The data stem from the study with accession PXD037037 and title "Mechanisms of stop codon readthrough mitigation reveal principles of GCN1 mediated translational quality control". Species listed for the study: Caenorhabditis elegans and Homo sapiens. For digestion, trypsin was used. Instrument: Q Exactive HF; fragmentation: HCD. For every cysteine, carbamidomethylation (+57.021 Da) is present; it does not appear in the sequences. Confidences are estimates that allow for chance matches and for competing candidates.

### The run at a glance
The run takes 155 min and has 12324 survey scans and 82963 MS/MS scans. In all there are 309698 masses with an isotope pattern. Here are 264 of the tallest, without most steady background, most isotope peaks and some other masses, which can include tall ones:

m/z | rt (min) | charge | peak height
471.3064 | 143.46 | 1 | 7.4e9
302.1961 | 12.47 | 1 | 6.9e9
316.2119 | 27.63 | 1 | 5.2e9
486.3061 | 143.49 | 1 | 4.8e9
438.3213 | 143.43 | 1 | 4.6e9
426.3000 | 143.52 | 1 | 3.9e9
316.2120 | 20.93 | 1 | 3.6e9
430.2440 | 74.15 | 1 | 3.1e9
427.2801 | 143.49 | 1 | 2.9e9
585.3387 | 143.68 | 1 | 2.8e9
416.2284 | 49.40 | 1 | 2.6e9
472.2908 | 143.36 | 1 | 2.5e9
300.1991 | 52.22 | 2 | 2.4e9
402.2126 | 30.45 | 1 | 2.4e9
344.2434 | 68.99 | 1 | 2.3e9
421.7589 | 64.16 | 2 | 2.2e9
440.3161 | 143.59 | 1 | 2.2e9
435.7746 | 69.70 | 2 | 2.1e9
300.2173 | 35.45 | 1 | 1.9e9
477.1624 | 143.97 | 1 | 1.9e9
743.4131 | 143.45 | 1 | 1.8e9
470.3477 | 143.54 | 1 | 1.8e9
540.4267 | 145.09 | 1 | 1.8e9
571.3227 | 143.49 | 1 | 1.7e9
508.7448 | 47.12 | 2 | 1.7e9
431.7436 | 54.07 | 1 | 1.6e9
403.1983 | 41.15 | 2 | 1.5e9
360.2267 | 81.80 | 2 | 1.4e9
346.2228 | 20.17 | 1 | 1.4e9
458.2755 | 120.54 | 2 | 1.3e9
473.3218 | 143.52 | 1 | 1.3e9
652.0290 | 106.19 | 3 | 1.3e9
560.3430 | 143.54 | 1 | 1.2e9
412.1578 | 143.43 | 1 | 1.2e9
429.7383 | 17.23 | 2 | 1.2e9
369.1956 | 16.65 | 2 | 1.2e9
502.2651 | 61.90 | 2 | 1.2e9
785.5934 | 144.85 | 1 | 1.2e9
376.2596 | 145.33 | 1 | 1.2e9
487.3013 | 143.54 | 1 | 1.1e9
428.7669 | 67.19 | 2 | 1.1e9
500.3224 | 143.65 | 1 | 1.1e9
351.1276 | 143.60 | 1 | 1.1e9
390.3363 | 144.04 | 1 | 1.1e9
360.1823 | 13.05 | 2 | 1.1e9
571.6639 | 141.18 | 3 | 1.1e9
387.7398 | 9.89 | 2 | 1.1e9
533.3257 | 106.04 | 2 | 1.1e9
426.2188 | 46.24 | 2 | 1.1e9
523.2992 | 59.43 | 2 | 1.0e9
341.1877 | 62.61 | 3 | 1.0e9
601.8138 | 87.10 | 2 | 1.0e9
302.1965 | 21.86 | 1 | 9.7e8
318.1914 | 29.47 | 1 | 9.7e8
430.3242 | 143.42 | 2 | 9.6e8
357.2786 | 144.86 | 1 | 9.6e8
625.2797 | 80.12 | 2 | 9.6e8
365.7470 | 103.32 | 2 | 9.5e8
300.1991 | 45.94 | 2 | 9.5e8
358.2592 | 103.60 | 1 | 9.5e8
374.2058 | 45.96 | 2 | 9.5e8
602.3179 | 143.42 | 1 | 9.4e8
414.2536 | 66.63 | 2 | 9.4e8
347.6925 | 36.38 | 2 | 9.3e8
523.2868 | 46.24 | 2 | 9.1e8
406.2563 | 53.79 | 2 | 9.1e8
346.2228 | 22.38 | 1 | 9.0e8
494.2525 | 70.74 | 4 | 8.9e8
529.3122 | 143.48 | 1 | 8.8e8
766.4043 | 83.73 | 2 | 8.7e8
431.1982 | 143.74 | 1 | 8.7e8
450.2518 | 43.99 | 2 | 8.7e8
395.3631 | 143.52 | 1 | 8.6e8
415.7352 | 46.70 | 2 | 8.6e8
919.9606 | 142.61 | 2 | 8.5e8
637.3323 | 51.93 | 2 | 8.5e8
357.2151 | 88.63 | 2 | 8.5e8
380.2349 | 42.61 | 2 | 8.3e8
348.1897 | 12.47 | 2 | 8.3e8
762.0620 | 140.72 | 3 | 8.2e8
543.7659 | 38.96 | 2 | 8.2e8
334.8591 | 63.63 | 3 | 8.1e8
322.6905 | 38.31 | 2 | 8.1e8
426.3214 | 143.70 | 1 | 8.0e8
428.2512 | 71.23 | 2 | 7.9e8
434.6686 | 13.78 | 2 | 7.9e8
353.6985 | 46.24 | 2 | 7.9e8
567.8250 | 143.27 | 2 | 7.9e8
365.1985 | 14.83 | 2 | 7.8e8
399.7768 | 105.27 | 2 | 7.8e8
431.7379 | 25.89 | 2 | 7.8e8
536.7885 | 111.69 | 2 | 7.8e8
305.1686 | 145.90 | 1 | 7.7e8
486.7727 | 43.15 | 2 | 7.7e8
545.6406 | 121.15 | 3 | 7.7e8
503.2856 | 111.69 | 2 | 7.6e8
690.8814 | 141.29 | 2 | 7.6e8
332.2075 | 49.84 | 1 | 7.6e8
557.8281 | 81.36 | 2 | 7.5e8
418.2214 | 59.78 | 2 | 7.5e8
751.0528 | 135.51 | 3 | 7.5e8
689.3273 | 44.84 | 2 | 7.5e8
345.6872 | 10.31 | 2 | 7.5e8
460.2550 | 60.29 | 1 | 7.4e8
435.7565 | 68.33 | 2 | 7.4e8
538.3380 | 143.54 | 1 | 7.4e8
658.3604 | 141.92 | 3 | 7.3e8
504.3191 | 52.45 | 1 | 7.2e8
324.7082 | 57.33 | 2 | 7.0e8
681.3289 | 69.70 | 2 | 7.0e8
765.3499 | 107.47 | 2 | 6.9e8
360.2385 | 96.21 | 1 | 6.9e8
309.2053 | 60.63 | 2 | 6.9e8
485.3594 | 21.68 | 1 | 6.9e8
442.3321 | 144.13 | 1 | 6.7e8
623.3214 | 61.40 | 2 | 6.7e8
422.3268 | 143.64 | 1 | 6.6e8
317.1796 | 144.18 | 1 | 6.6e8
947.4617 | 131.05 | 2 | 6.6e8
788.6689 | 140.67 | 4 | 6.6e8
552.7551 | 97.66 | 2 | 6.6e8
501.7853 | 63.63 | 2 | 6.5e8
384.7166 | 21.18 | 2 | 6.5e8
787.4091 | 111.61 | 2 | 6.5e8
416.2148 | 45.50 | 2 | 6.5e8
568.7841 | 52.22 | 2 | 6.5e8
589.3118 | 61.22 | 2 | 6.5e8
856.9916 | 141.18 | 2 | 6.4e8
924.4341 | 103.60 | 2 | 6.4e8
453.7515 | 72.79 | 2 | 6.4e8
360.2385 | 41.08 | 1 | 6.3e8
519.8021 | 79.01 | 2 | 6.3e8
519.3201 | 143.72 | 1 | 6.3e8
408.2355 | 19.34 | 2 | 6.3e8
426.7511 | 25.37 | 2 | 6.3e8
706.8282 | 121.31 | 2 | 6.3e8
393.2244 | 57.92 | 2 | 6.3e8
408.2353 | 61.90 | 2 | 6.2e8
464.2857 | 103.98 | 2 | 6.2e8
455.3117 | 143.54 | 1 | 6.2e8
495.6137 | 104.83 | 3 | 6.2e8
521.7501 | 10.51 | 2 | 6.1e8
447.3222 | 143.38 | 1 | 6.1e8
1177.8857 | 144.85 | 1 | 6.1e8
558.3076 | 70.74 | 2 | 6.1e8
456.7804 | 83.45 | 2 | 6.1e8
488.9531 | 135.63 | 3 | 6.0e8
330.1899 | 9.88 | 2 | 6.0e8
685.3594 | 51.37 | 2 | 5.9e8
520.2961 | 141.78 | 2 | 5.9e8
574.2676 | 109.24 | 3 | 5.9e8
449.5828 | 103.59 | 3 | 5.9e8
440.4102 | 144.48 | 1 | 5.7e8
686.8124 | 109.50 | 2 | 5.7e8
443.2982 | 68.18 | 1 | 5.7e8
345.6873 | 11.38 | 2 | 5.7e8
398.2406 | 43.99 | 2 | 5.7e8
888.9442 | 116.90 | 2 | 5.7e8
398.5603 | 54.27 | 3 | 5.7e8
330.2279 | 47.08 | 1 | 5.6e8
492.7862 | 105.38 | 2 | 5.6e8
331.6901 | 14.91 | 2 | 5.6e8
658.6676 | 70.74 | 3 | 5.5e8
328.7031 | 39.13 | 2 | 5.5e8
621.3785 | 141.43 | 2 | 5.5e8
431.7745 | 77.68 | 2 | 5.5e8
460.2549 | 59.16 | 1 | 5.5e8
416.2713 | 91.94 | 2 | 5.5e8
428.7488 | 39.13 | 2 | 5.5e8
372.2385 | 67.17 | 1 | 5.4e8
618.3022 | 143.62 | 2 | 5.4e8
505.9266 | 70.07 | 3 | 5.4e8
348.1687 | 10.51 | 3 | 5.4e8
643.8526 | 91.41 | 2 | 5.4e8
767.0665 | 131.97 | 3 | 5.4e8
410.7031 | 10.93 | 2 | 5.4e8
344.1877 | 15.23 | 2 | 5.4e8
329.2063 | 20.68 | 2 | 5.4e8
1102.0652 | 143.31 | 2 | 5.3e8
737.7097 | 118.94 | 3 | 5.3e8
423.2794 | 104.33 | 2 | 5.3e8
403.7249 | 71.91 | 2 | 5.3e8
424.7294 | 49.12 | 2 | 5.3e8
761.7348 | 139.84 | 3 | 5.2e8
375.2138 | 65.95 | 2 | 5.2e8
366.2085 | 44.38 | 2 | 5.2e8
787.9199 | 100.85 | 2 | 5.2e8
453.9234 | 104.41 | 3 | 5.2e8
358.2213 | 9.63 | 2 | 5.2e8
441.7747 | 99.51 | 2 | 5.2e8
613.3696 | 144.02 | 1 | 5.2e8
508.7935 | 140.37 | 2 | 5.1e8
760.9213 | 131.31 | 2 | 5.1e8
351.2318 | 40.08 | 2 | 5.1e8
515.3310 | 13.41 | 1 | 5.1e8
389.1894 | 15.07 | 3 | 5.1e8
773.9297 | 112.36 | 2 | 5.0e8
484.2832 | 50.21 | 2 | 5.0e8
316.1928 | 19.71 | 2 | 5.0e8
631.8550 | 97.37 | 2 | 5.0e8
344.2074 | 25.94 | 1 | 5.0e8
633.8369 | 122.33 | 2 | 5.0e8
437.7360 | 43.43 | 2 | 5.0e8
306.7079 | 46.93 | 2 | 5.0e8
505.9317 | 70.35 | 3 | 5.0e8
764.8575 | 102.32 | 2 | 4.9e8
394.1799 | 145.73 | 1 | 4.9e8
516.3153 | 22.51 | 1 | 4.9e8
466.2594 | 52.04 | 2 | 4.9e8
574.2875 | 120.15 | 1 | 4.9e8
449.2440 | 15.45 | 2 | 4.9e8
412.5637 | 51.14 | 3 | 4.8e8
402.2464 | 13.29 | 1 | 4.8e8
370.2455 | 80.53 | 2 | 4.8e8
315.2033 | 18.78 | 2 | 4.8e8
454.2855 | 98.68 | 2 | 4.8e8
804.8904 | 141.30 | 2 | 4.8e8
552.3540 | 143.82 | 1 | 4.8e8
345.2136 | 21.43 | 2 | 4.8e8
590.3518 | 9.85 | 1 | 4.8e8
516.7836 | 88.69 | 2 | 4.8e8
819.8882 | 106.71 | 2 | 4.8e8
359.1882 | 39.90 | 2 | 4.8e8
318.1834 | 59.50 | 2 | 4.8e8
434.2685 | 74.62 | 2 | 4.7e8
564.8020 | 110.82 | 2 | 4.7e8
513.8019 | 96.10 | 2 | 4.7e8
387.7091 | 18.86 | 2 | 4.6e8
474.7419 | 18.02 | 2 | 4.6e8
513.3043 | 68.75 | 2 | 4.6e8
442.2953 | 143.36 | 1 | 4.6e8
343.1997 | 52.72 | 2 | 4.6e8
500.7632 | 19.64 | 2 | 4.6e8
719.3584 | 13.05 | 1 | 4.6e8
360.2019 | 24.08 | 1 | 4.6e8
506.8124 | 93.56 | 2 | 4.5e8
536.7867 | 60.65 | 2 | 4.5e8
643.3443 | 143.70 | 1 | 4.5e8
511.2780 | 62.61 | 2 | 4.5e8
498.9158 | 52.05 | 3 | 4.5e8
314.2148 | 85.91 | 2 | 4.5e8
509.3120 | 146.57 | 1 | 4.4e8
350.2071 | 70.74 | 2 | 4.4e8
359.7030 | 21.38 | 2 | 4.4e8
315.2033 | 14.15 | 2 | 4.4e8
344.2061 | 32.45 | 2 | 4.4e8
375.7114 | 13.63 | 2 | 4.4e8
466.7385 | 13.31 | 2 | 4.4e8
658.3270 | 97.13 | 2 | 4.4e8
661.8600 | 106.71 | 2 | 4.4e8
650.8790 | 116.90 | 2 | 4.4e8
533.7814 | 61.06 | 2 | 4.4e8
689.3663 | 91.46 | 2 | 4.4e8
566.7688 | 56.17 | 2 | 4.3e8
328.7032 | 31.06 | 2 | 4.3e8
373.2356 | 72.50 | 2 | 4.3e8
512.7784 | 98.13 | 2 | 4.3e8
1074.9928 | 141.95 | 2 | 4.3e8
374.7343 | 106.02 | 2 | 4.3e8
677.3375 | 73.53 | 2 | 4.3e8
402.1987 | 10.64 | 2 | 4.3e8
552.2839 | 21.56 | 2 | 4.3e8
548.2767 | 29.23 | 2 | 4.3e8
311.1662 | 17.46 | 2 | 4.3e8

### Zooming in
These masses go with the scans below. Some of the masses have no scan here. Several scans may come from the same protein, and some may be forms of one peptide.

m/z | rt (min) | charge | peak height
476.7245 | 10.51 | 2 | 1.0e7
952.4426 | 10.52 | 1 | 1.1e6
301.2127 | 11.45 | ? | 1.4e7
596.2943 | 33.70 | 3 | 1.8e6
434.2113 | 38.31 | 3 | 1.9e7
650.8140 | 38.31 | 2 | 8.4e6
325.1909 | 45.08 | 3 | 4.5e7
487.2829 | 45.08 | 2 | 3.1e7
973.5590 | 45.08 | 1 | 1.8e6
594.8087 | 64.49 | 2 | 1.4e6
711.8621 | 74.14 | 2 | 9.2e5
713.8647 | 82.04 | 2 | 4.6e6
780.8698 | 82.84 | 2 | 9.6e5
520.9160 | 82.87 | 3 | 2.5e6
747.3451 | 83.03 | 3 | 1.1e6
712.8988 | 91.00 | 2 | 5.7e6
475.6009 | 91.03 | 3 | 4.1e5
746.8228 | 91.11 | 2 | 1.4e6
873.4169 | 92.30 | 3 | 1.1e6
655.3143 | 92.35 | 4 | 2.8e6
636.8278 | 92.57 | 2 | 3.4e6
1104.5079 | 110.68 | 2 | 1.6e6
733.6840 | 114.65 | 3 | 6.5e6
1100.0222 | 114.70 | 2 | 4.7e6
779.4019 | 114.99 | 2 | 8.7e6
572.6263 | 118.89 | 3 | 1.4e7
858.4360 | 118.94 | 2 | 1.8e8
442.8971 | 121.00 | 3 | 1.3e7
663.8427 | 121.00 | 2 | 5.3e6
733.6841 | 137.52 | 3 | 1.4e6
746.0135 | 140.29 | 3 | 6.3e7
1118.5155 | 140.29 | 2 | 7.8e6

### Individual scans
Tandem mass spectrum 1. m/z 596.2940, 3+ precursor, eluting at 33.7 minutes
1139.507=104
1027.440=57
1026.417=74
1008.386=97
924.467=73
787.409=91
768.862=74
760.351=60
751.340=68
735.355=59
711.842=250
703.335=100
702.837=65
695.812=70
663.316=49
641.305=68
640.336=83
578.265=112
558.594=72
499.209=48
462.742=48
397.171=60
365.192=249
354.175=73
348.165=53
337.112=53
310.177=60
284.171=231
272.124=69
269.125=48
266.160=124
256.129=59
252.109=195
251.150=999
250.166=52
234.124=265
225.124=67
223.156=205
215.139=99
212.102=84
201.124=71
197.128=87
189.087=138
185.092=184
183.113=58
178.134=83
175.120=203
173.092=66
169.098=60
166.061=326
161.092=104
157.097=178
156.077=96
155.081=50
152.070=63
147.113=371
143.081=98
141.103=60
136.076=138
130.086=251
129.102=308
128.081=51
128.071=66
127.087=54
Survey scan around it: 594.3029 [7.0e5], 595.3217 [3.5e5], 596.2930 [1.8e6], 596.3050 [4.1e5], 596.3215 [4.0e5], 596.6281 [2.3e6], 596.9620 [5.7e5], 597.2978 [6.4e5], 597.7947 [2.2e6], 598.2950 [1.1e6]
Assigned peaks:
mz,ion
147.11,y(1) +K
284.17,y(2) +H
640.34,y(5) +ENI
787.41,y(6) +F
924.47,y(7) +H
462.74,y(7)²⁺
663.32,y(11)²⁺
711.84,y(12)²⁺ +P
768.86,y(13)²⁺ +N
558.59,y(14)³⁺ +H
251.15,b(2) +LH
365.19,b(3) +N
695.81,b(12)²⁺
129.10,y(1)-H2O
130.09,y(1)-NH3
266.16,y(2)-H2O
702.84,y(12)-H2O²⁺
703.34,y(12)-NH3²⁺
760.35,y(13)-NH3²⁺
348.17,b(3)-NH3
223.16,a(2)
127.09,internal-PG-CO
155.08,internal-PG
212.10,internal-NP
252.11,internal-HN
269.13,internal-NPG
Top hit: LHNPGSEQHFENIHK [0.99]
From: Vinculin (deb-1, P19826)

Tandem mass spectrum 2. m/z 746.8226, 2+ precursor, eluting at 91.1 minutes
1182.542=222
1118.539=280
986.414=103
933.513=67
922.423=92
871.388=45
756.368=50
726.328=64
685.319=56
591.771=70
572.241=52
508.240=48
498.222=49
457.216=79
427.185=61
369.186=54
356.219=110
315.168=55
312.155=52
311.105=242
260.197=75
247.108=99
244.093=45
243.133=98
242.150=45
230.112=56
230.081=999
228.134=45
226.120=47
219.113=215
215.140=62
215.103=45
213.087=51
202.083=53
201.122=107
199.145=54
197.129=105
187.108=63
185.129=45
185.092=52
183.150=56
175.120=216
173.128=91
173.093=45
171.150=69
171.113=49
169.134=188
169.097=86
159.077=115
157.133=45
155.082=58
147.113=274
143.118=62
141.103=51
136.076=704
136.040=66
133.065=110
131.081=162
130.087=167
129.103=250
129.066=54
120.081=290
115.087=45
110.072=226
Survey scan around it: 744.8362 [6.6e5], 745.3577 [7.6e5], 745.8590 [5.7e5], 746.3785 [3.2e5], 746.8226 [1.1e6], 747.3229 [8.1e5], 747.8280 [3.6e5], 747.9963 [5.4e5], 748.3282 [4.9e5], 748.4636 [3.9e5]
Assigned peaks:
mz,ion
147.11,y(1) +K
457.22,y(3) +M[+15.9949]Y
572.24,y(4) +D
685.32,y(5) +L
756.37,y(6) +A
871.39,y(7) +D
986.41,y(8) +D
1182.54,y(10) +PV
591.77,y(10)²⁺
311.11,b(2) +YM[+15.9949]
129.10,y(1)-H2O
130.09,y(1)-NH3
508.24,y(4)-CH4SO
427.19,y(7)-H2O²⁺
1118.54,y(10)-CH4SO
247.11,b(2)-CH4SO
312.16,internal-PVD
498.22,internal-PVDDA
136.08,Y immonium
Top hit: YM[+15.9949]PVDDALDM[+15.9949]YK [0.99]
From: Uncharacterized protein (C18B2.3, Q18074)

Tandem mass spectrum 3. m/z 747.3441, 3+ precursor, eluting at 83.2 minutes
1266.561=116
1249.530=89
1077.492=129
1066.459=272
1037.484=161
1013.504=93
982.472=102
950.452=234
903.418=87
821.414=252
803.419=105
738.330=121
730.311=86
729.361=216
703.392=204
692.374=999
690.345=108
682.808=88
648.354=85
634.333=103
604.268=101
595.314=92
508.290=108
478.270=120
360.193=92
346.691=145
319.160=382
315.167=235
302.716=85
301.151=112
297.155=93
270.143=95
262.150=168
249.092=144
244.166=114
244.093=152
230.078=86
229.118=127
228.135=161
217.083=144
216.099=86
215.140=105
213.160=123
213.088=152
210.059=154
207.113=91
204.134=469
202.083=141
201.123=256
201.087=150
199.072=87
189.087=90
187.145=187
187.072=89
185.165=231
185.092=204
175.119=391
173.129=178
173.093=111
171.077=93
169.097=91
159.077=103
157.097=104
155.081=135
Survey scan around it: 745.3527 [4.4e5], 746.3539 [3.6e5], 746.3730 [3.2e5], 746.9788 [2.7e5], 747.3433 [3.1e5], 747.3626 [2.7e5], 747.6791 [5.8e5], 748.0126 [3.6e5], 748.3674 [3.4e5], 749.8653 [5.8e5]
Assigned peaks:
mz,ion
175.12,y(1) +R
262.15,y(2) +S
508.29,y(4) +FV
595.31,y(5) +S
692.37,y(6) +P
346.69,y(6)²⁺
821.41,y(7) +E
950.45,y(8) +E
1037.48,y(9) +S
1266.56,y(11) +DN
213.16,b(2) +VL
360.19,b(3) +M[+15.9949]
903.42,b(8)
803.42,y(7)-H2O
1249.53,y(11)-NH3
185.17,a(2)
301.15,internal-TAQ
Top hit: VLM[+15.9949]TAQNEADNSEEPSFVSR [0.99]
From: Vinculin (deb-1, P19826)

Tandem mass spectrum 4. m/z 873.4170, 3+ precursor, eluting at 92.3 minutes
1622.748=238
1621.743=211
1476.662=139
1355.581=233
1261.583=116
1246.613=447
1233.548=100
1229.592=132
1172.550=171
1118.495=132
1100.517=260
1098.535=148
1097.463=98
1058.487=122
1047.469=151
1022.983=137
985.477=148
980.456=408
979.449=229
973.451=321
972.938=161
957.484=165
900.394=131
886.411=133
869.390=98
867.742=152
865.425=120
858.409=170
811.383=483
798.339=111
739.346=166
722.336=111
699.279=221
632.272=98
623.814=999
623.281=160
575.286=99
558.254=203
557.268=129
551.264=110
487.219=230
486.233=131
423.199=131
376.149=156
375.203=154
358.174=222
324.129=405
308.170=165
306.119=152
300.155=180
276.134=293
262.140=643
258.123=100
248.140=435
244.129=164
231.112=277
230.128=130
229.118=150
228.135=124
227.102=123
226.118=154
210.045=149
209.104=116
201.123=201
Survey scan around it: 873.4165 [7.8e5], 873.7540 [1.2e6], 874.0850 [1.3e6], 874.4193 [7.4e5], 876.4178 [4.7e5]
Assigned peaks:
mz,ion
262.14,y(2) +DK
1246.61,y(10)
623.81,y(10)²⁺
1621.74,y(13) +PYD
811.38,y(13)²⁺
972.94,y(16)²⁺ +HAD
276.13,b(2) +QF
375.20,b(3) +V
575.29,b(5) +EA
244.13,y(2)-H2O
1229.59,y(10)-NH3
258.12,b(2)-H2O
358.17,b(3)-NH3
486.23,b(4)-H2O
487.22,b(4)-NH3
557.27,b(5)-H2O
558.25,b(5)-NH3
865.43,b(8)-NH3
979.45,b(9)-H2O
980.46,b(9)-NH3
1355.58,b(12)-NH3
1047.47,b(18)-NH3²⁺
248.14,a(2)
867.74,precursor-NH3³⁺
201.12,internal-VE-CO
209.10,internal-HA
229.12,internal-VE
300.16,internal-VEA
308.17,internal-AVH
324.13,internal-HAD
376.15,internal-DPY
423.20,internal-VHAD
739.35,internal-PNREQN
1622.75,y(13) iso1
Top hit: QFVEAVHADPYDPNREQNFVDK [0.90]
From: Vinculin (deb-1, P19826)

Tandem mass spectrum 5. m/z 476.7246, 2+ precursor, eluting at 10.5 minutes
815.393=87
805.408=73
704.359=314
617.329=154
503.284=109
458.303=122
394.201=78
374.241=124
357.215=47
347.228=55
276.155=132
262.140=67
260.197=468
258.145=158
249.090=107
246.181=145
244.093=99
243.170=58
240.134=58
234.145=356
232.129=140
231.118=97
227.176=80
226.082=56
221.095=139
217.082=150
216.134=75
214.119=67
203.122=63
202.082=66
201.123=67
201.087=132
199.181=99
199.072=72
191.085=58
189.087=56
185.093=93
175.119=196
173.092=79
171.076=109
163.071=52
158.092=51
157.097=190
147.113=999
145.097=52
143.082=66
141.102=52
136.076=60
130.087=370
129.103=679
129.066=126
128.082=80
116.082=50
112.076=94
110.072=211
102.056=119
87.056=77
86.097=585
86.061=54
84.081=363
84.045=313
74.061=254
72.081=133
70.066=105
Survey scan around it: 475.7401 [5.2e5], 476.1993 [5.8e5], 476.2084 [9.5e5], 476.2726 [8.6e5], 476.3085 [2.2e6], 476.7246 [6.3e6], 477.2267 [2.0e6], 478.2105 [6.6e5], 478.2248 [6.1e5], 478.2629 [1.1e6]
Assigned peaks:
mz,ion
147.11,y(1) +K
260.20,y(2) +L
374.24,y(3) +N
503.28,y(4) +E
617.33,y(5) +N
704.36,y(6) +S
805.41,y(7) +T
249.09,b(2) +M[+15.9949]T
129.10,y(1)-H2O
130.09,y(1)-NH3
243.17,y(2)-NH3
357.22,y(3)-NH3
394.20,y(7)-H2O²⁺
185.09,b(2)-CH4SO
221.10,a(2)
74.06,T immonium
84.05,E-H2O immonium
84.08,K-NH3 immonium
86.10,L/I immonium
87.06,N immonium
102.06,E immonium
Top hit: M[+15.9949]TSNENLK [0.99]
From: CUB_2 domain-containing protein (C34H4.2, O45143)

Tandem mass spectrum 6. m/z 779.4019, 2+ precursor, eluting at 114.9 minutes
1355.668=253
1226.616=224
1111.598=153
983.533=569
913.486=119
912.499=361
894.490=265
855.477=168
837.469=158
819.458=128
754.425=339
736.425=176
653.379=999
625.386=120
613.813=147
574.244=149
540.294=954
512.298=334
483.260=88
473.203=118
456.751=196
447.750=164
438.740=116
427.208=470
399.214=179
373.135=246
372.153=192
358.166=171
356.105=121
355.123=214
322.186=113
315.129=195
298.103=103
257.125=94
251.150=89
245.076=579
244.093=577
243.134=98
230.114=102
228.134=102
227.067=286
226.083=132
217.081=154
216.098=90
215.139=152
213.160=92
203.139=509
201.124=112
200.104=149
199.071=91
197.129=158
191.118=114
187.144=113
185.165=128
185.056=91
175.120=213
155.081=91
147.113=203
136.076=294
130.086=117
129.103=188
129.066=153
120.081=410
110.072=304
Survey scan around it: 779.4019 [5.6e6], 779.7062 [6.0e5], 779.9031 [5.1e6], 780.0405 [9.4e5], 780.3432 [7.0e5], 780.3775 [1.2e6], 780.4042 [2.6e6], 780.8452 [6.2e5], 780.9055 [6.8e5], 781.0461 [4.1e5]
Assigned peaks:
mz,ion
203.14,y(2) +LA
427.21,b(4)
540.29,b(5) +L
653.38,b(6) +I
754.43,b(7) +T
855.48,b(8) +T
912.50,b(9) +G
456.75,b(9)²⁺
983.53,b(10) +A
1111.60,b(11) +Q
1226.62,b(12) +D
613.81,b(12)²⁺
1355.67,b(13) +E
837.47,b(8)-H2O
894.49,b(9)-H2O
447.75,b(9)-H2O²⁺
483.26,b(10)-H2O²⁺
191.12,a(2)
399.21,a(4)
512.30,a(5)
625.39,a(6)
129.07,internal-GA
187.14,internal-IT-CO
197.13,internal-IT-H2O
200.10,internal-AQ
215.14,internal-IT
216.10,internal-QD-CO
217.08,internal-DE-CO
227.07,internal-DE-H2O
230.11,internal-TGA
243.13,internal-EL
244.09,internal-QD
245.08,internal-DE
251.15,internal-HL
257.13,internal-GAQ
315.13,internal-AQD
322.19,internal-AHL
355.12,internal-QDE-H2O
372.15,internal-GAQD
373.14,internal-QDE
110.07,H immonium
120.08,F immonium
Top hit: AFAHLITTGAQDELA [0.99]
From: Myosin regulatory light chain 2 (mlc-2, P19626) (or a close relative)

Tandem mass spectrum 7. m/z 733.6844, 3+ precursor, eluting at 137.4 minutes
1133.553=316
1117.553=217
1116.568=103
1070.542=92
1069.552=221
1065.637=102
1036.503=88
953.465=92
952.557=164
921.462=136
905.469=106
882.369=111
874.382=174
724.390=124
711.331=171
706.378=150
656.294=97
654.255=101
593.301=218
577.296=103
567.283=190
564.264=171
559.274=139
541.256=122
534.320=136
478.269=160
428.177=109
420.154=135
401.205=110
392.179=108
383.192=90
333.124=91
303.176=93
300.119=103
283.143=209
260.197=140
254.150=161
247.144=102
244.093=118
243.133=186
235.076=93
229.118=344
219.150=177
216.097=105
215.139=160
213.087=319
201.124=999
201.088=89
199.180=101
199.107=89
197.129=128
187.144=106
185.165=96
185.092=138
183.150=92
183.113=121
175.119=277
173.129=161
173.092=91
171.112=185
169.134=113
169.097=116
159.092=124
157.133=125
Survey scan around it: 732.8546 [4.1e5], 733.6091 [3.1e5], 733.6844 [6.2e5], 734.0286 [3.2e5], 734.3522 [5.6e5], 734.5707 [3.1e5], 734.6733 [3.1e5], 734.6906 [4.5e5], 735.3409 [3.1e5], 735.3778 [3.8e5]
Assigned peaks:
mz,ion
260.20,y(2) +IK
478.27,y(4) +AM[+15.9949]
593.30,y(5) +D
706.38,y(6) +I
921.46,y(8) +SQ
1036.50,y(9) +D
1133.55,y(10) +P
567.28,y(10)²⁺
229.12,b(2) +DL
392.18,b(3) +Y
882.37,b(8)
1069.55,y(10)-CH4SO
201.12,a(2)
300.12,internal-PDS
333.12,internal-M[+15.9949]GQ
420.15,internal-SM[+15.9949]GQ
428.18,internal-PDSQ
Top hit: DLYASM[+15.9949]GQIAPDSQIDAM[+15.9949]IK [0.99]
From: Myosin regulatory light chain 2 (mlc-2, P19626) (or a close relative)

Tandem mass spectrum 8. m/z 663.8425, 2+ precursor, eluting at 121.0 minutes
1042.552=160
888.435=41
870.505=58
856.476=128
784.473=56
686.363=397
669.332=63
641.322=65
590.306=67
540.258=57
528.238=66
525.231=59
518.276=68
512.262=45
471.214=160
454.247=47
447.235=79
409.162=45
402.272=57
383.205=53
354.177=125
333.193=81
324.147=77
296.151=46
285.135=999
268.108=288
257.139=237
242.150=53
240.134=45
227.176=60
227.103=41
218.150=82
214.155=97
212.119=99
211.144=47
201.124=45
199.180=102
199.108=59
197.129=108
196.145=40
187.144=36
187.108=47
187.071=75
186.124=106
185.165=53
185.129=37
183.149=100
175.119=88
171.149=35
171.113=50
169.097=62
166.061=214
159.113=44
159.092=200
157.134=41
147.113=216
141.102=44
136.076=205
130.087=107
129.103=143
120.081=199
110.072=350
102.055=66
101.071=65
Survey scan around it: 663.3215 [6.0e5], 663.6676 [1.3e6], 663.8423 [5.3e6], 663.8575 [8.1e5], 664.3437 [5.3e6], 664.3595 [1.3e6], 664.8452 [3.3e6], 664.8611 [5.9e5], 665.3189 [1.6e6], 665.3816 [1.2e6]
Assigned peaks:
mz,ion
147.11,y(1) +K
333.19,y(2) +W
447.24,y(3) +N
518.28,y(4) +A
686.36,y(6) +PA
856.48,y(8) +GI
1042.55,y(9) +W
590.31,y(10)²⁺ +H
285.14,b(2) +FH
471.21,b(3) +W
528.24,b(4) +G
641.32,b(5) +I
129.10,y(1)-H2O
130.09,y(1)-NH3
669.33,y(6)-NH3
257.14,a(2)
141.10,internal-PA-CO
169.10,internal-PA
171.11,internal-GI
183.15,internal-IP-CO
211.14,internal-IP
240.13,internal-PAA
296.15,internal-HW-CO
324.15,internal-HW
354.18,internal-PAAN
454.25,internal-WGIP
540.26,internal-PAANW
110.07,H immonium
120.08,F immonium
159.09,W immonium
Top hit: FHWGIPAANWK [0.99]
From: CUB_2 domain-containing protein (C34H4.2, O45143)

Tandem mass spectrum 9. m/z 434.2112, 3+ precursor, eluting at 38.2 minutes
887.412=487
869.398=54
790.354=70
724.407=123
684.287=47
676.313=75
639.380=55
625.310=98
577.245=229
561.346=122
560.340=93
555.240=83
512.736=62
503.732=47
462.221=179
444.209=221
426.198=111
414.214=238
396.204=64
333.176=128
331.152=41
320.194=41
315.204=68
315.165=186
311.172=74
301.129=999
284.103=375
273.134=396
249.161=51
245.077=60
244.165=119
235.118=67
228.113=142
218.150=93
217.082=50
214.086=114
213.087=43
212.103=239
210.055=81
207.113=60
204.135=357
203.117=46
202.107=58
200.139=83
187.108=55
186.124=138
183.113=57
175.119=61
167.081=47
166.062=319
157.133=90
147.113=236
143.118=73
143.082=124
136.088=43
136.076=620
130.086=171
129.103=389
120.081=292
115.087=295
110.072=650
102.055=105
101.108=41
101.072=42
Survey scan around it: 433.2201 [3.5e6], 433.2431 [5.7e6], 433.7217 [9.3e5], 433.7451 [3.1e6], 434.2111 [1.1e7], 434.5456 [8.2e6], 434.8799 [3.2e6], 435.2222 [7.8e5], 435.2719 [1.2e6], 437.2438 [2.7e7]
Assigned peaks:
mz,ion
147.11,y(1) +K
204.14,y(2) +G
333.18,y(3) +E
462.22,y(4) +E
577.25,y(5) +D
676.31,y(6) +V
790.35,y(7) +N
887.41,y(8) +P
444.21,y(8)²⁺
512.74,y(9)²⁺ +H
414.21,b(3) +IYH
625.31,b(5) +PN
129.10,y(1)-H2O
130.09,y(1)-NH3
186.12,y(2)-H2O
187.11,y(2)-NH3
315.17,y(3)-H2O
869.40,y(8)-H2O
503.73,y(9)-H2O²⁺
396.20,b(3)-H2O
249.16,a(2)
212.10,internal-PN
217.08,internal-DE-CO
235.12,internal-HP
245.08,internal-DE
273.13,internal-YH-CO
301.13,internal-YH
311.17,internal-PNV
426.20,internal-PNVD
555.24,internal-PNVDE
684.29,internal-PNVDEE
101.11,K immonium
102.06,E immonium
110.07,H immonium
136.08,Y immonium
Top hit: IYHPNVDEEGK [0.99]
From: Ubiquitin-conjugating enzyme E2 ubc-18 (ubc-18, Q21633)

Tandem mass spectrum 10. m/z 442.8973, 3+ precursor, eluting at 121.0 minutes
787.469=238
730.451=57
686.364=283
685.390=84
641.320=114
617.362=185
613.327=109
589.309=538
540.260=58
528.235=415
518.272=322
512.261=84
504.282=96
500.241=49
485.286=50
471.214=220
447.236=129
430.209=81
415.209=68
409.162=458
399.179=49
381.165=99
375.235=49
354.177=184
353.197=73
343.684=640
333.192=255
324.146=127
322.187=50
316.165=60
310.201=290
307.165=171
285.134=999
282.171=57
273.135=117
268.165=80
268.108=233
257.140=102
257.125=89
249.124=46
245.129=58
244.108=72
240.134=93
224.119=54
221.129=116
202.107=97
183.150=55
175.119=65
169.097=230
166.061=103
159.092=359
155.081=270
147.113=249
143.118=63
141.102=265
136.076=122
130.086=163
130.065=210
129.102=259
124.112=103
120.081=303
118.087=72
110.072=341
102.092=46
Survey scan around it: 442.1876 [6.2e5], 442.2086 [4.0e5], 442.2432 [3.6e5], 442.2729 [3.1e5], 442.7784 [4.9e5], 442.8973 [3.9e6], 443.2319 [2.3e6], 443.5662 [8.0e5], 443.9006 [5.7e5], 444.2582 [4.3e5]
The same neutral mass as scan 8, in a different charge state and at about the same time. Shared peaks include that scan's b(3), b(4), b(5), y(1), y(2), y(3), y(4) and y(6).
Assigned peaks:
mz,ion
147.11,y(1) +K
333.19,y(2) +W
447.24,y(3) +N
224.12,y(3)²⁺
518.27,y(4) +A
589.31,y(5) +A
686.36,y(6) +P
343.68,y(6)²⁺
285.13,b(2) +FH
471.21,b(3) +W
528.24,b(4) +G
641.32,b(5) +I
129.10,y(1)-H2O
130.09,y(1)-NH3
316.17,y(2)-NH3
430.21,y(3)-NH3
257.14,a(2)
500.24,a(4)
613.33,a(5)
141.10,internal-PA-CO
169.10,internal-PA
240.13,internal-PAA
244.11,internal-WG
257.13,internal-AAN
268.17,internal-GIP
324.15,internal-HW
354.18,internal-PAAN
381.17,internal-HWG
540.26,internal-PAANW
110.07,H immonium
120.08,F immonium
159.09,W immonium
Top hit: FHWGIPAANWK [0.99]
From: CUB_2 domain-containing protein (C34H4.2, O45143)

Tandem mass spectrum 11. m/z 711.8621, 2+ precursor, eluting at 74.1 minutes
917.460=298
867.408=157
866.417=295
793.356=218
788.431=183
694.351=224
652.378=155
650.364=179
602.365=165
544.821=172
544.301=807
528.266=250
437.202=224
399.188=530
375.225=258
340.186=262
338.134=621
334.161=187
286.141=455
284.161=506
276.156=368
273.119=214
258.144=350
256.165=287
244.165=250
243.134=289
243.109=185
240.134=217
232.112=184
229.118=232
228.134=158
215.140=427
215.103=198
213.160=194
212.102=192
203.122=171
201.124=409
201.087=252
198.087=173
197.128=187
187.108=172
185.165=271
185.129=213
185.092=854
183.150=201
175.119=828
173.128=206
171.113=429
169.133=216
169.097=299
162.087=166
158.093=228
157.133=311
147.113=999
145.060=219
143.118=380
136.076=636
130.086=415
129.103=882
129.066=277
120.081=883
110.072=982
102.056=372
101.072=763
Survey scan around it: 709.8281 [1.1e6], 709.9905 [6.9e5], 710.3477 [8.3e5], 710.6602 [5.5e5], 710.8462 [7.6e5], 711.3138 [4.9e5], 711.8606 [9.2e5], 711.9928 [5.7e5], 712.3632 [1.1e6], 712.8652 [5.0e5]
Assigned peaks: none
Top hit: no peptide assigned

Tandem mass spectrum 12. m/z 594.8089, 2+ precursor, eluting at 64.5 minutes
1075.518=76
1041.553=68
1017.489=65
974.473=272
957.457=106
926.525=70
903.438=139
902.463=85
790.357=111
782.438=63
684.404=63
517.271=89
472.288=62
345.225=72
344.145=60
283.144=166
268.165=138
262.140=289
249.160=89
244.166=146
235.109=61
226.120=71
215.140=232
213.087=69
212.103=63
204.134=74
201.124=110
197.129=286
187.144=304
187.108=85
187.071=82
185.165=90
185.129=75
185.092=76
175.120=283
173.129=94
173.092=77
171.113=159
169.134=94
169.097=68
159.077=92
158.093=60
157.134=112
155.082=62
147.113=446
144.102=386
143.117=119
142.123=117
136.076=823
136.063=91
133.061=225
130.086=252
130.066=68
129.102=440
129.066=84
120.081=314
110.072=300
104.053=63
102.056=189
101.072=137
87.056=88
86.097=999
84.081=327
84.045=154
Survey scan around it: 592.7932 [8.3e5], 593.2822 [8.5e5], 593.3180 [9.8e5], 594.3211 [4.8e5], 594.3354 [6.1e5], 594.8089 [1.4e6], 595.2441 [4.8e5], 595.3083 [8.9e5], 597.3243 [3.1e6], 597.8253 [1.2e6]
Assigned peaks:
mz,ion
133.06,y(1) +N
790.36,y(7)
903.44,y(8) +I
974.47,y(9) +A
1075.52,y(10) +T
215.14,b(2) +LT
187.07,y(2)-NH3
957.46,y(9)-NH3
197.13,b(2)-H2O
268.17,b(3)-H2O
187.14,a(2)
86.10,L/I immonium
87.06,N immonium
104.05,M immonium
Top hit: LTAIDRPSMAN [0.99]
From: NTF2-like domain-containing protein (CELE_H29C22.1, A2V8C8)

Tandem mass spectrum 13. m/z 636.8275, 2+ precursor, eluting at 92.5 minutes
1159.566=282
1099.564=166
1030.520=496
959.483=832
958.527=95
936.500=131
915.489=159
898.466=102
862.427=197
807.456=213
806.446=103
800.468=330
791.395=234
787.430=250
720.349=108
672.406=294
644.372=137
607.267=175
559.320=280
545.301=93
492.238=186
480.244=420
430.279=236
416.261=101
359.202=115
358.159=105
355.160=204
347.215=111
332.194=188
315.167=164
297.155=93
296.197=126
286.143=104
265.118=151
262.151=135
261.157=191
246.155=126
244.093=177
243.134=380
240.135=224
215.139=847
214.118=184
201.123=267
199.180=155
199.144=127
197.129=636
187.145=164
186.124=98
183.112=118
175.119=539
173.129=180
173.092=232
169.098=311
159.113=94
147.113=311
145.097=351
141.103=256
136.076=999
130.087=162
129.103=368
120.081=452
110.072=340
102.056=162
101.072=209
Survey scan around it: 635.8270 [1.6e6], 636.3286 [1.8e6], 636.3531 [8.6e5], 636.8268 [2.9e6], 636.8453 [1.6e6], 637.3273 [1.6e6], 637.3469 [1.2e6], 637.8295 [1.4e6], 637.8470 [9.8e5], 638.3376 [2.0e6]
Assigned peaks:
mz,ion
175.12,y(1) +R
246.16,y(2) +A
430.28,y(4) +AL
559.32,y(5) +E
672.41,y(6) +L
787.43,y(7) +D
915.49,y(8) +Q
1030.52,y(9) +D
1159.57,y(10) +E
243.13,b(2) +IE
358.16,b(3) +D
898.47,y(8)-NH3
215.14,a(2)
101.07,Q immonium
102.06,E immonium
Top hit: IEDQDLEALAR [0.99]
From: tRNA (adenine(58)-N(1))-methyltransferase non-catalytic subunit TRM6 (trmt-6, Q94416)
Further peaks fit a co-eluting peptide: ITVPAALDTESR, charge 2, m/z 636.85; its peaks: y(2) 262.15, y(4) 492.24, y(5) 607.27, y(6) 720.35, y(7) 791.40, y(8) 862.43, y(9) 959.48

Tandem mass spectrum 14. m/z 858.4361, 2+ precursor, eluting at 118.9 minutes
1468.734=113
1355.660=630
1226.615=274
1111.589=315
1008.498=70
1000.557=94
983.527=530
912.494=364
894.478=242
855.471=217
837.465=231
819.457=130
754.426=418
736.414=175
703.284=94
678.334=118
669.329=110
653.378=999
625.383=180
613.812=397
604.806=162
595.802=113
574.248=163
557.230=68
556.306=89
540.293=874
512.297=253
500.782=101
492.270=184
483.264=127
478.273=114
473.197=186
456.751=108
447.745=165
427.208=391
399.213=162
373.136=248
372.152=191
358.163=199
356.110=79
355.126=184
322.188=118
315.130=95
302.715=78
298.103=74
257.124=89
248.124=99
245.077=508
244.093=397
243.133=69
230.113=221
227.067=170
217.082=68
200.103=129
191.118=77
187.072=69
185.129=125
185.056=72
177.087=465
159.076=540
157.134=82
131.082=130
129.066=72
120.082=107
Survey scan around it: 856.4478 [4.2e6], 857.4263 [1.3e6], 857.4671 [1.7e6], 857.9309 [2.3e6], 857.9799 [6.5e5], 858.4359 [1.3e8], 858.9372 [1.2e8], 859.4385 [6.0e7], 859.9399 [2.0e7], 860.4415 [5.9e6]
Compared with scan 6, this peptide measures about 158.07 Da heavier. Recurring here: scan 6's b(8), b(9), b(9)²⁺, b(10), b(11), b(12), b(12)²⁺ and b(13).
Assigned peaks:
mz,ion
177.09,y(2) +SA
248.12,y(3) +A
427.21,b(4)
540.29,b(5) +L
653.38,b(6) +I
754.43,b(7) +T
855.47,b(8) +T
912.49,b(9) +G
456.75,b(9)²⁺
983.53,b(10) +A
492.27,b(10)²⁺
1111.59,b(11) +Q
1226.62,b(12) +D
613.81,b(12)²⁺
1355.66,b(13) +E
678.33,b(13)²⁺
1468.73,b(14) +L
159.08,y(2)-H2O
230.11,y(3)-H2O
736.41,b(7)-H2O
837.47,b(8)-H2O
894.48,b(9)-H2O
447.75,b(9)-H2O²⁺
483.26,b(10)-H2O²⁺
604.81,b(12)-H2O²⁺
669.33,b(13)-H2O²⁺
191.12,a(2)
399.21,a(4)
512.30,a(5)
625.38,a(6)
129.07,internal-GA
157.13,internal-LA-CO
185.13,internal-LA
200.10,internal-AQ
217.08,internal-DE-CO
227.07,internal-DE-H2O
243.13,internal-EL
244.09,internal-QD
245.08,internal-DE
257.12,internal-GAQ
315.13,internal-AQD
322.19,internal-AHL
355.13,internal-QDE-H2O
358.16,internal-DEL
372.15,internal-GAQD
373.14,internal-QDE
120.08,F immonium
Top hit: AFAHLITTGAQDELASA [0.99]
From: Myosin regulatory light chain 2 (mlc-2, P19626) (or a close relative)

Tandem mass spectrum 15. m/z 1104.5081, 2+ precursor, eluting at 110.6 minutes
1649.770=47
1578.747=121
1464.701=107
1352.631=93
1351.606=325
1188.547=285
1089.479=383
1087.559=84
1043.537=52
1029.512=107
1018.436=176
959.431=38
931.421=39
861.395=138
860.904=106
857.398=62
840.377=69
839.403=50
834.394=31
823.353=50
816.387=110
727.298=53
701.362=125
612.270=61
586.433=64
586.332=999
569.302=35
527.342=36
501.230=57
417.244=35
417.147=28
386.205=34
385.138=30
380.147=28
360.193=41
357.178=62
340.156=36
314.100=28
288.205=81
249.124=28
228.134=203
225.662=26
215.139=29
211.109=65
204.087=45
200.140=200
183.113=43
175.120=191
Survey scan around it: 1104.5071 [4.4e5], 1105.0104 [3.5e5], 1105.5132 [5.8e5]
Assigned peaks:
mz,ion
175.12,y(1) +R
288.21,y(2) +L
586.33,y(5) +PSN
701.36,y(6) +D
816.39,y(7) +D
931.42,y(8) +D
1018.44,y(9) +S
1089.48,y(10) +A
1188.55,y(11) +V
1351.61,y(12) +Y
1464.70,y(13) +L
1578.75,y(14) +N
1649.77,y(15) +A
228.13,b(2) +NL
357.18,b(3) +E
857.40,b(8)
569.30,y(5)-NH3
211.11,b(2)-NH3
340.16,b(3)-NH3
612.27,b(6)-H2O
727.30,b(7)-NH3
839.40,b(8)-H2O
840.38,b(8)-NH3
200.14,a(2)
386.21,internal-SANL
Top hit: NLEDSANLYVASDDDPSNLR [0.99]
From: CUB_2 domain-containing protein (C34H4.2, O45143)

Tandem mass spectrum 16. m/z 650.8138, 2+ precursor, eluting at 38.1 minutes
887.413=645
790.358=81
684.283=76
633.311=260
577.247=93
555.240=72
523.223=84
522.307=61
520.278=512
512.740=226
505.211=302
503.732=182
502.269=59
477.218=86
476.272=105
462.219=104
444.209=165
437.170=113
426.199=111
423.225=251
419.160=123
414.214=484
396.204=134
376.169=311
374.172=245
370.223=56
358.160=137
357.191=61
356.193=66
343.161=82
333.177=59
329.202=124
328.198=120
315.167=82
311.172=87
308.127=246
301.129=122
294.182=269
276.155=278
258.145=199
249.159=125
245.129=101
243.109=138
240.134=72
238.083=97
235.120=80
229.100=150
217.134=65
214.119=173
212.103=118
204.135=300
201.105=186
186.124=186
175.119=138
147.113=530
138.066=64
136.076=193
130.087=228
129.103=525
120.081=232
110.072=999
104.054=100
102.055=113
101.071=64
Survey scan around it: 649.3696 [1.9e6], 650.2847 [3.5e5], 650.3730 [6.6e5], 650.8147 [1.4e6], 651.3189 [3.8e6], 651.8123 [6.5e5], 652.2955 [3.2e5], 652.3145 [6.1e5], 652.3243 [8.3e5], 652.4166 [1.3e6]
Same neutral mass as scan 9, at another charge and at about the same time. Shared peaks include that scan's y(2), y(3), y(4), y(5), y(7), y(8), y(8)²⁺ and y(9)²⁺.
Assigned peaks:
mz,ion
147.11,y(1) +K
204.14,y(2) +G
333.18,y(3) +E
462.22,y(4) +E
577.25,y(5) +D
790.36,y(7) +NV
887.41,y(8) +P
444.21,y(8)²⁺
512.74,y(9)²⁺ +H
414.21,b(3) +IYH
129.10,y(1)-H2O
130.09,y(1)-NH3
186.12,y(2)-H2O
315.17,y(3)-H2O
503.73,y(9)-H2O²⁺
396.20,b(3)-H2O
249.16,a(2)
311.17,internal-PNV
426.20,internal-PNVD
555.24,internal-PNVDE
684.28,internal-PNVDEE
102.06,E immonium
110.07,H immonium
136.08,Y immonium
Top hit: IYHPNVDEEGK [0.99]
From: Ubiquitin-conjugating enzyme E2 ubc-18 (ubc-18, Q21633)

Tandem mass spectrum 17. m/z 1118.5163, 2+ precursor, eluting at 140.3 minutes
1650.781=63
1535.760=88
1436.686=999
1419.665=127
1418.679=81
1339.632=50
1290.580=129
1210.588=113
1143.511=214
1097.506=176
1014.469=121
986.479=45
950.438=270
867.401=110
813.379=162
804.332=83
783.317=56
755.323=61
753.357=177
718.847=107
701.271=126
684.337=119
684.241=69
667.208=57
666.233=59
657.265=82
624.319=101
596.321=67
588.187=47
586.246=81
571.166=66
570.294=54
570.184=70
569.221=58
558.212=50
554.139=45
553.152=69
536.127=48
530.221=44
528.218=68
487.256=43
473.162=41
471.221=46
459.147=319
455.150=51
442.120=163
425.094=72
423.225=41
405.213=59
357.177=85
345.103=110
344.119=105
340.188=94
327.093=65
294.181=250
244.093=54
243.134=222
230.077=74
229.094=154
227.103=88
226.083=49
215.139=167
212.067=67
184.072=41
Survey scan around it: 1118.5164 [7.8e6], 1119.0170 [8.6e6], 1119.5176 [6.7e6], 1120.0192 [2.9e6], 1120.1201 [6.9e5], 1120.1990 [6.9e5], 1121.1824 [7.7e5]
Assigned peaks:
mz,ion
294.18,y(2) +FK
423.23,y(3) +E
570.29,y(4) +F
684.34,y(5) +N
813.38,y(6) +E
950.44,y(7) +H
1097.51,y(8) +F
1210.59,y(9) +L
1339.63,y(10) +E
1436.69,y(11) +P
718.85,y(11)²⁺
1535.76,y(12) +V
1650.78,y(13) +D
243.13,b(2) +LE
357.18,b(3) +N
471.22,b(4) +N
586.25,b(5) +D
701.27,b(6) +D
405.21,y(3)-H2O
1418.68,y(11)-H2O
1419.67,y(11)-NH3
569.22,b(5)-NH3
684.24,b(6)-NH3
783.32,b(7)-NH3
215.14,a(2)
226.08,internal-EN-H2O
227.10,internal-PE
229.09,internal-NN
230.08,internal-ND
244.09,internal-EN
340.19,internal-PEL
344.12,internal-NND
345.10,internal-NDD
459.15,internal-NNDD
473.16,internal-ENND
487.26,internal-PELF
528.22,internal-FHEN
624.32,internal-PELFH
753.36,internal-PELFHE
Top hit: LENNDDVPELFHENFEFK [0.99]
From: NTF2-like domain-containing protein (CELE_H29C22.1, A2V8C8)

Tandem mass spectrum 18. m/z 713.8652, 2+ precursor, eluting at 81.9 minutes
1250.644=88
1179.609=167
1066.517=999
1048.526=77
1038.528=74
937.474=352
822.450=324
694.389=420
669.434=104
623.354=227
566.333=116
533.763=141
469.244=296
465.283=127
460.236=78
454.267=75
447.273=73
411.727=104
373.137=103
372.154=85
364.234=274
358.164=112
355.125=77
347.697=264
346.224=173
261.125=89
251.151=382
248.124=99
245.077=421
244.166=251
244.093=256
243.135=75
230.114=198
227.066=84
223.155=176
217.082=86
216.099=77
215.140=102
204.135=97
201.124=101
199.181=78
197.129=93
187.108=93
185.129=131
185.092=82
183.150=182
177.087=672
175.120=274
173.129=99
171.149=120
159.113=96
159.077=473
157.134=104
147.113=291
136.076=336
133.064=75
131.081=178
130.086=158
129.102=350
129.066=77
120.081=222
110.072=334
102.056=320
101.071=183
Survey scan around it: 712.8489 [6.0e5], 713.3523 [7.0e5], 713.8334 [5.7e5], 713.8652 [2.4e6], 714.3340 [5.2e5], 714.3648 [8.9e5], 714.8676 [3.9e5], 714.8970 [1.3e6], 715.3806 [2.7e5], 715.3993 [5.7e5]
Compared with scan 14, this peptide measures about 289.14 Da lighter. The peaks in common include scan 14's y(2) and y(3). Moved by the same mass: scan 14's b(5) to 251.15 (b(2) here), b(6) to 364.23 (b(3) here), b(7) to 465.28 (b(4) here), b(8) to 566.33 (b(5) here), b(9) to 623.35 (b(6) here).
Assigned peaks:
mz,ion
177.09,y(2) +SA
248.12,y(3) +A
251.15,b(2) +HL
364.23,b(3) +I
465.28,b(4) +T
566.33,b(5) +T
623.35,b(6) +G
694.39,b(7) +A
347.70,b(7)²⁺
822.45,b(8) +Q
411.73,b(8)²⁺
937.47,b(9) +D
469.24,b(9)²⁺
1066.52,b(10) +E
533.76,b(10)²⁺
1179.61,b(11) +L
1250.64,b(12) +A
159.08,y(2)-H2O
230.11,y(3)-H2O
346.22,b(3)-H2O
447.27,b(4)-H2O
460.24,b(9)-H2O²⁺
223.16,a(2)
1038.53,a(10)
129.07,internal-GA
157.13,internal-LA-CO
185.13,internal-LA
197.13,internal-IT-H2O
215.14,internal-IT
216.10,internal-QD-CO
217.08,internal-DE-CO
227.07,internal-DE-H2O
243.14,internal-EL
244.09,internal-QD
245.08,internal-DE
355.13,internal-QDE-H2O
358.16,internal-DEL
372.15,internal-GAQD
373.14,internal-QDE
101.07,Q immonium
102.06,E immonium
110.07,H immonium
Top hit: HLITTGAQDELASA [0.99]
From: Myosin regulatory light chain 2 (mlc-2, P19626) (or a close relative)

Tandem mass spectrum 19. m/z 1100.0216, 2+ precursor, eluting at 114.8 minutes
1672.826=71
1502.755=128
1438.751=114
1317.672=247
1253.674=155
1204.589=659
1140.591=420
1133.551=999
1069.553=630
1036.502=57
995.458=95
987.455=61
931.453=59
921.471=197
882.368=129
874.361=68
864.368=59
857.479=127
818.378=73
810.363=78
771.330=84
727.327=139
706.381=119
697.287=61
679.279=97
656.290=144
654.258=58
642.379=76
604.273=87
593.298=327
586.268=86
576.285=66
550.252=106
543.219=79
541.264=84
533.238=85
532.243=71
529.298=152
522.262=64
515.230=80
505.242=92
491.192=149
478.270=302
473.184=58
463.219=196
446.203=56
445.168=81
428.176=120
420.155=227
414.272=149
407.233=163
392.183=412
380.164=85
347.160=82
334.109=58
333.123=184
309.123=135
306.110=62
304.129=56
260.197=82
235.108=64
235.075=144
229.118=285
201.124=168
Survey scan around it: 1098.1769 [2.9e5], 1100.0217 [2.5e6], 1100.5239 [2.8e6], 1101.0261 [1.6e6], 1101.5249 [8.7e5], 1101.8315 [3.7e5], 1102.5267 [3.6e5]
Same neutral mass as scan 7, in a different charge state, but 23 min earlier. Shared peaks include scan 7's b(8), y(2), y(4), y(5), y(6), y(8), y(9) and y(10).
Assigned peaks:
mz,ion
260.20,y(2) +IK
407.23,y(3) +M[+15.9949]
478.27,y(4) +A
593.30,y(5) +D
706.38,y(6) +I
921.47,y(8) +SQ
1036.50,y(9) +D
1133.55,y(10) +P
1204.59,y(11) +A
1317.67,y(12) +I
1502.76,y(14) +GQ
229.12,b(2) +DL
392.18,b(3) +Y
463.22,b(4) +A
550.25,b(5) +S
697.29,b(6) +M[+15.9949]
882.37,b(8) +GQ
995.46,b(9) +I
414.27,y(4)-CH4SO
529.30,y(5)-CH4SO
642.38,y(6)-CH4SO
857.48,y(8)-CH4SO
1069.55,y(10)-CH4SO
1140.59,y(11)-CH4SO
1253.67,y(12)-CH4SO
1438.75,y(14)-CH4SO
1672.83,y(16)-CH4SO
532.24,b(5)-H2O
679.28,b(6)-H2O
931.45,b(9)-CH4SO
201.12,a(2)
235.08,internal-SM[+15.9949]
235.11,internal-YA
306.11,internal-ASM[+15.9949]
333.12,internal-M[+15.9949]GQ
334.11,internal-DAM[+15.9949]
420.16,internal-SM[+15.9949]GQ
428.18,internal-PDSQ
541.26,internal-PDSQI
656.29,internal-PDSQID
Top hit: DLYASM[+15.9949]GQIAPDSQIDAM[+15.9949]IK [0.99]
From: Myosin regulatory light chain 2 (mlc-2, P19626) (or a close relative)

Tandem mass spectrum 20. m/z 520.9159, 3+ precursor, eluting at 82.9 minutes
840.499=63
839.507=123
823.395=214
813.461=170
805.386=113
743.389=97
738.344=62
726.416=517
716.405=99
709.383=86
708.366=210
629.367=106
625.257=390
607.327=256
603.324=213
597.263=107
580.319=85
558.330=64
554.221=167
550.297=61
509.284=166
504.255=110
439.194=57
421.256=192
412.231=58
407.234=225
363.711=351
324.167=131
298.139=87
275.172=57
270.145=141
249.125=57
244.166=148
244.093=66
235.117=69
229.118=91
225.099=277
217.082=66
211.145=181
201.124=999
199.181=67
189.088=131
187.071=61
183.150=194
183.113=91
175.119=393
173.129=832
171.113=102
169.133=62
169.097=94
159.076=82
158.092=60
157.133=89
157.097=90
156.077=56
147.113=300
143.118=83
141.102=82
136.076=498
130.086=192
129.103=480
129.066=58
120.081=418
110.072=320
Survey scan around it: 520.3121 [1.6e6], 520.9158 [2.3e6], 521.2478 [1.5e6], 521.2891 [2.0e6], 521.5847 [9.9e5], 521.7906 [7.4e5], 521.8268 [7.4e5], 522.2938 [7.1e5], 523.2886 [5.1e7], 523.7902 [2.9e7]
Assigned peaks:
mz,ion
175.12,y(1) +R
421.26,y(3) +FV
550.30,y(4) +E
607.33,y(5) +G
708.37,y(6) +T
823.40,y(7) +D
225.10,b(2) +SH
324.17,b(3) +V
439.19,b(4) +D
554.22,b(5) +D
625.26,b(6) +A
738.34,b(7) +I
158.09,y(1)-NH3
805.39,y(7)-H2O
597.26,a(6)
110.07,H immonium
120.08,F immonium
Top hit: SHVDDAIDTGEFVR [0.99]
From: Vinculin (deb-1, P19826)

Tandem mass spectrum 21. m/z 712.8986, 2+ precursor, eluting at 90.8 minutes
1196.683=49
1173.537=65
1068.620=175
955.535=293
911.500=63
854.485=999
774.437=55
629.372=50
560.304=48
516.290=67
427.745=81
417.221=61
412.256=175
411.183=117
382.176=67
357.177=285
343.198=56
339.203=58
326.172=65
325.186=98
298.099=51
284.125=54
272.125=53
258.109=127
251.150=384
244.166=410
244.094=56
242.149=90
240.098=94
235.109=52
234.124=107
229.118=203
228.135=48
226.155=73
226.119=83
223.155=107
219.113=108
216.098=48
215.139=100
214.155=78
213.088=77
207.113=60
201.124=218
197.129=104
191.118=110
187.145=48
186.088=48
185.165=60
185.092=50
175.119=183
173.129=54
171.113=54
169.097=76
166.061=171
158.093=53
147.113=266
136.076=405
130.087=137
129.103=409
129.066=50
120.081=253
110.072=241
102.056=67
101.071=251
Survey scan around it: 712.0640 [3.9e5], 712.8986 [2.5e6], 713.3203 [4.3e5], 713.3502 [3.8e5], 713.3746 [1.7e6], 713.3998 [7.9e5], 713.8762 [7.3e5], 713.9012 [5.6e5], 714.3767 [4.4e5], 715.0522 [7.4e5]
Assigned peaks:
mz,ion
175.12,y(1) +R
417.22,y(4) +NAG
516.29,y(5) +V
629.37,y(6) +L
854.49,y(8) +PQ
427.75,y(8)²⁺
955.54,y(9) +T
1068.62,y(10) +L
1196.68,y(11) +Q
229.12,b(2) +VE
357.18,b(3) +Q
158.09,y(1)-NH3
201.12,a(2)
325.19,internal-QLT-H2O
339.20,internal-PQL
343.20,internal-QLT
101.07,Q immonium
102.06,E immonium
Top hit: VEQLTPQLVNAGR [0.99]
From: Vinculin (deb-1, P19826)

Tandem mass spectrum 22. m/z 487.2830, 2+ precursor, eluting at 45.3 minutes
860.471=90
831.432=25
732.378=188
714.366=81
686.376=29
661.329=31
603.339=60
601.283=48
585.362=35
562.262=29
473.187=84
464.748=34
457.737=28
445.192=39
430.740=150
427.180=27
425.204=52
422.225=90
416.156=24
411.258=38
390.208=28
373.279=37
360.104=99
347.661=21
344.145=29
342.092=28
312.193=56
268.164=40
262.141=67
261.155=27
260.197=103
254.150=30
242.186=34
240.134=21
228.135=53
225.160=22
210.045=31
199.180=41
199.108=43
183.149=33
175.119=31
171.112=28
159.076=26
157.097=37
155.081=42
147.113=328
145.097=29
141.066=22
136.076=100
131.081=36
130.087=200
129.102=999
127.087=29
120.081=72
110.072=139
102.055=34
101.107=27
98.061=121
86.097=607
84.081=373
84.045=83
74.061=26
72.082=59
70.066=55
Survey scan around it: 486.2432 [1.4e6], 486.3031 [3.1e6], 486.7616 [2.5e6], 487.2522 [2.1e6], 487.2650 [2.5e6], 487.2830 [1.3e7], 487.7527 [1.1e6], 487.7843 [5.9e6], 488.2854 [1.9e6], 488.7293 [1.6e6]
Assigned peaks:
mz,ion
147.11,y(1) +K
260.20,y(2) +I
373.28,y(3) +L
603.34,y(5) +DD
732.38,y(6) +E
860.47,y(7) +K
430.74,y(7)²⁺
242.19,b(2) +IK
601.28,b(5) +EDD
714.37,b(6) +L
129.10,y(1)-H2O
130.09,y(1)-NH3
422.23,y(7)-NH3²⁺
225.16,b(2)-NH3
686.38,a(6)
342.09,internal-EDD-H2O
344.15,internal-DDL
360.10,internal-EDD
473.19,internal-EDDL
84.05,E-H2O immonium
84.08,K-NH3 immonium
86.10,L/I immonium
101.11,K immonium
102.06,E immonium
Top hit: IKEDDLIK [0.98]
From: Myosin regulatory light chain 2 (mlc-2, P19626) (or a close relative)

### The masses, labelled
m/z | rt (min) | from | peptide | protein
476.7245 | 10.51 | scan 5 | M[+15.9949]TSNENLK | C34H4.2
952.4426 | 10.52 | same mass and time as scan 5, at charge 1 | M[+15.9949]TSNENLK | C34H4.2
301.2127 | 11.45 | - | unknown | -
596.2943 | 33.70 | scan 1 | LHNPGSEQHFENIHK | deb-1
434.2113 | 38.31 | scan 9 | IYHPNVDEEGK | ubc-18
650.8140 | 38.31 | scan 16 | IYHPNVDEEGK | ubc-18
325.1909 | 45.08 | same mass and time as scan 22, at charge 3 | IKEDDLIK | mlc-2 (or a close relative)
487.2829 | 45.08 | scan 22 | IKEDDLIK | mlc-2 (or a close relative)
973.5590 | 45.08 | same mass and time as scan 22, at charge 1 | IKEDDLIK | mlc-2 (or a close relative)
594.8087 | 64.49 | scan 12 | LTAIDRPSMAN | NTF2-like domain-containing protein (A2V8C8)
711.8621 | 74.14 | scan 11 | unknown | -
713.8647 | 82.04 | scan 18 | HLITTGAQDELASA | mlc-2 (or a close relative)
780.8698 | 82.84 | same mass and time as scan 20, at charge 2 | SHVDDAIDTGEFVR | deb-1
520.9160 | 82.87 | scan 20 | SHVDDAIDTGEFVR | deb-1
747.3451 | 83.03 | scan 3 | VLM[+15.9949]TAQNEADNSEEPSFVSR | deb-1
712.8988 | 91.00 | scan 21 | VEQLTPQLVNAGR | deb-1
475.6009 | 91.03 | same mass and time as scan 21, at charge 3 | VEQLTPQLVNAGR | deb-1
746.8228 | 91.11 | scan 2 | YM[+15.9949]PVDDALDM[+15.9949]YK | C18B2.3
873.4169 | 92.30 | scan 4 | QFVEAVHADPYDPNREQNFVDK | deb-1
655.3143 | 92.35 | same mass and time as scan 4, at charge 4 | QFVEAVHADPYDPNREQNFVDK | deb-1
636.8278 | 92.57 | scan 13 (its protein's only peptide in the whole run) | IEDQDLEALAR | trmt-6 (rests on one peptide)
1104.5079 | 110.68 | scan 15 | NLEDSANLYVASDDDPSNLR | C34H4.2
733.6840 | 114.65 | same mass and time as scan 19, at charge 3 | DLYASM[+15.9949]GQIAPDSQIDAM[+15.9949]IK | mlc-2 (or a close relative)
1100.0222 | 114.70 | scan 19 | DLYASM[+15.9949]GQIAPDSQIDAM[+15.9949]IK | mlc-2 (or a close relative)
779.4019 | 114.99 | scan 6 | AFAHLITTGAQDELA | mlc-2 (or a close relative)
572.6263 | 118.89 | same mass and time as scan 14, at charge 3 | AFAHLITTGAQDELASA | mlc-2 (or a close relative)
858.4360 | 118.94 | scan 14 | AFAHLITTGAQDELASA | mlc-2 (or a close relative)
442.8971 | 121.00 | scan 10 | FHWGIPAANWK | C34H4.2
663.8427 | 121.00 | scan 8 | FHWGIPAANWK | C34H4.2
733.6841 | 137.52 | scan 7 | DLYASM[+15.9949]GQIAPDSQIDAM[+15.9949]IK | mlc-2 (or a close relative)
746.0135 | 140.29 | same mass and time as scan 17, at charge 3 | LENNDDVPELFHENFEFK | NTF2-like domain-containing protein (A2V8C8)
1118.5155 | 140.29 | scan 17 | LENNDDVPELFHENFEFK | NTF2-like domain-containing protein (A2V8C8)

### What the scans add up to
- Scans 1, 3, 4, 20 and 21: 5 peptides of Vinculin (deb-1, P19826). These scans cover residues 584-605, 645-657, 660-674, 685-698 and 737-756 of its 1090 residues.
- Scans 5, 8, 10 and 15: 3 peptides of CUB_2 domain-containing protein (C34H4.2, O45143). These scans cover residues 39-58 and 166-184 of its 449 residues.
- Scans 6, 7, 14, 18, 19 and 22: 5 peptides of Myosin regulatory light chain 2 (mlc-2, P19626). These scans cover residues 51-70, 113-120 and 154-170 of its 170 residues. Each could also come from a close relative.
- Scans 12 and 17: 2 peptides of NTF2-like domain-containing protein (CELE_H29C22.1, A2V8C8). These scans cover residues 39-56 and 86-96 of its 145 residues.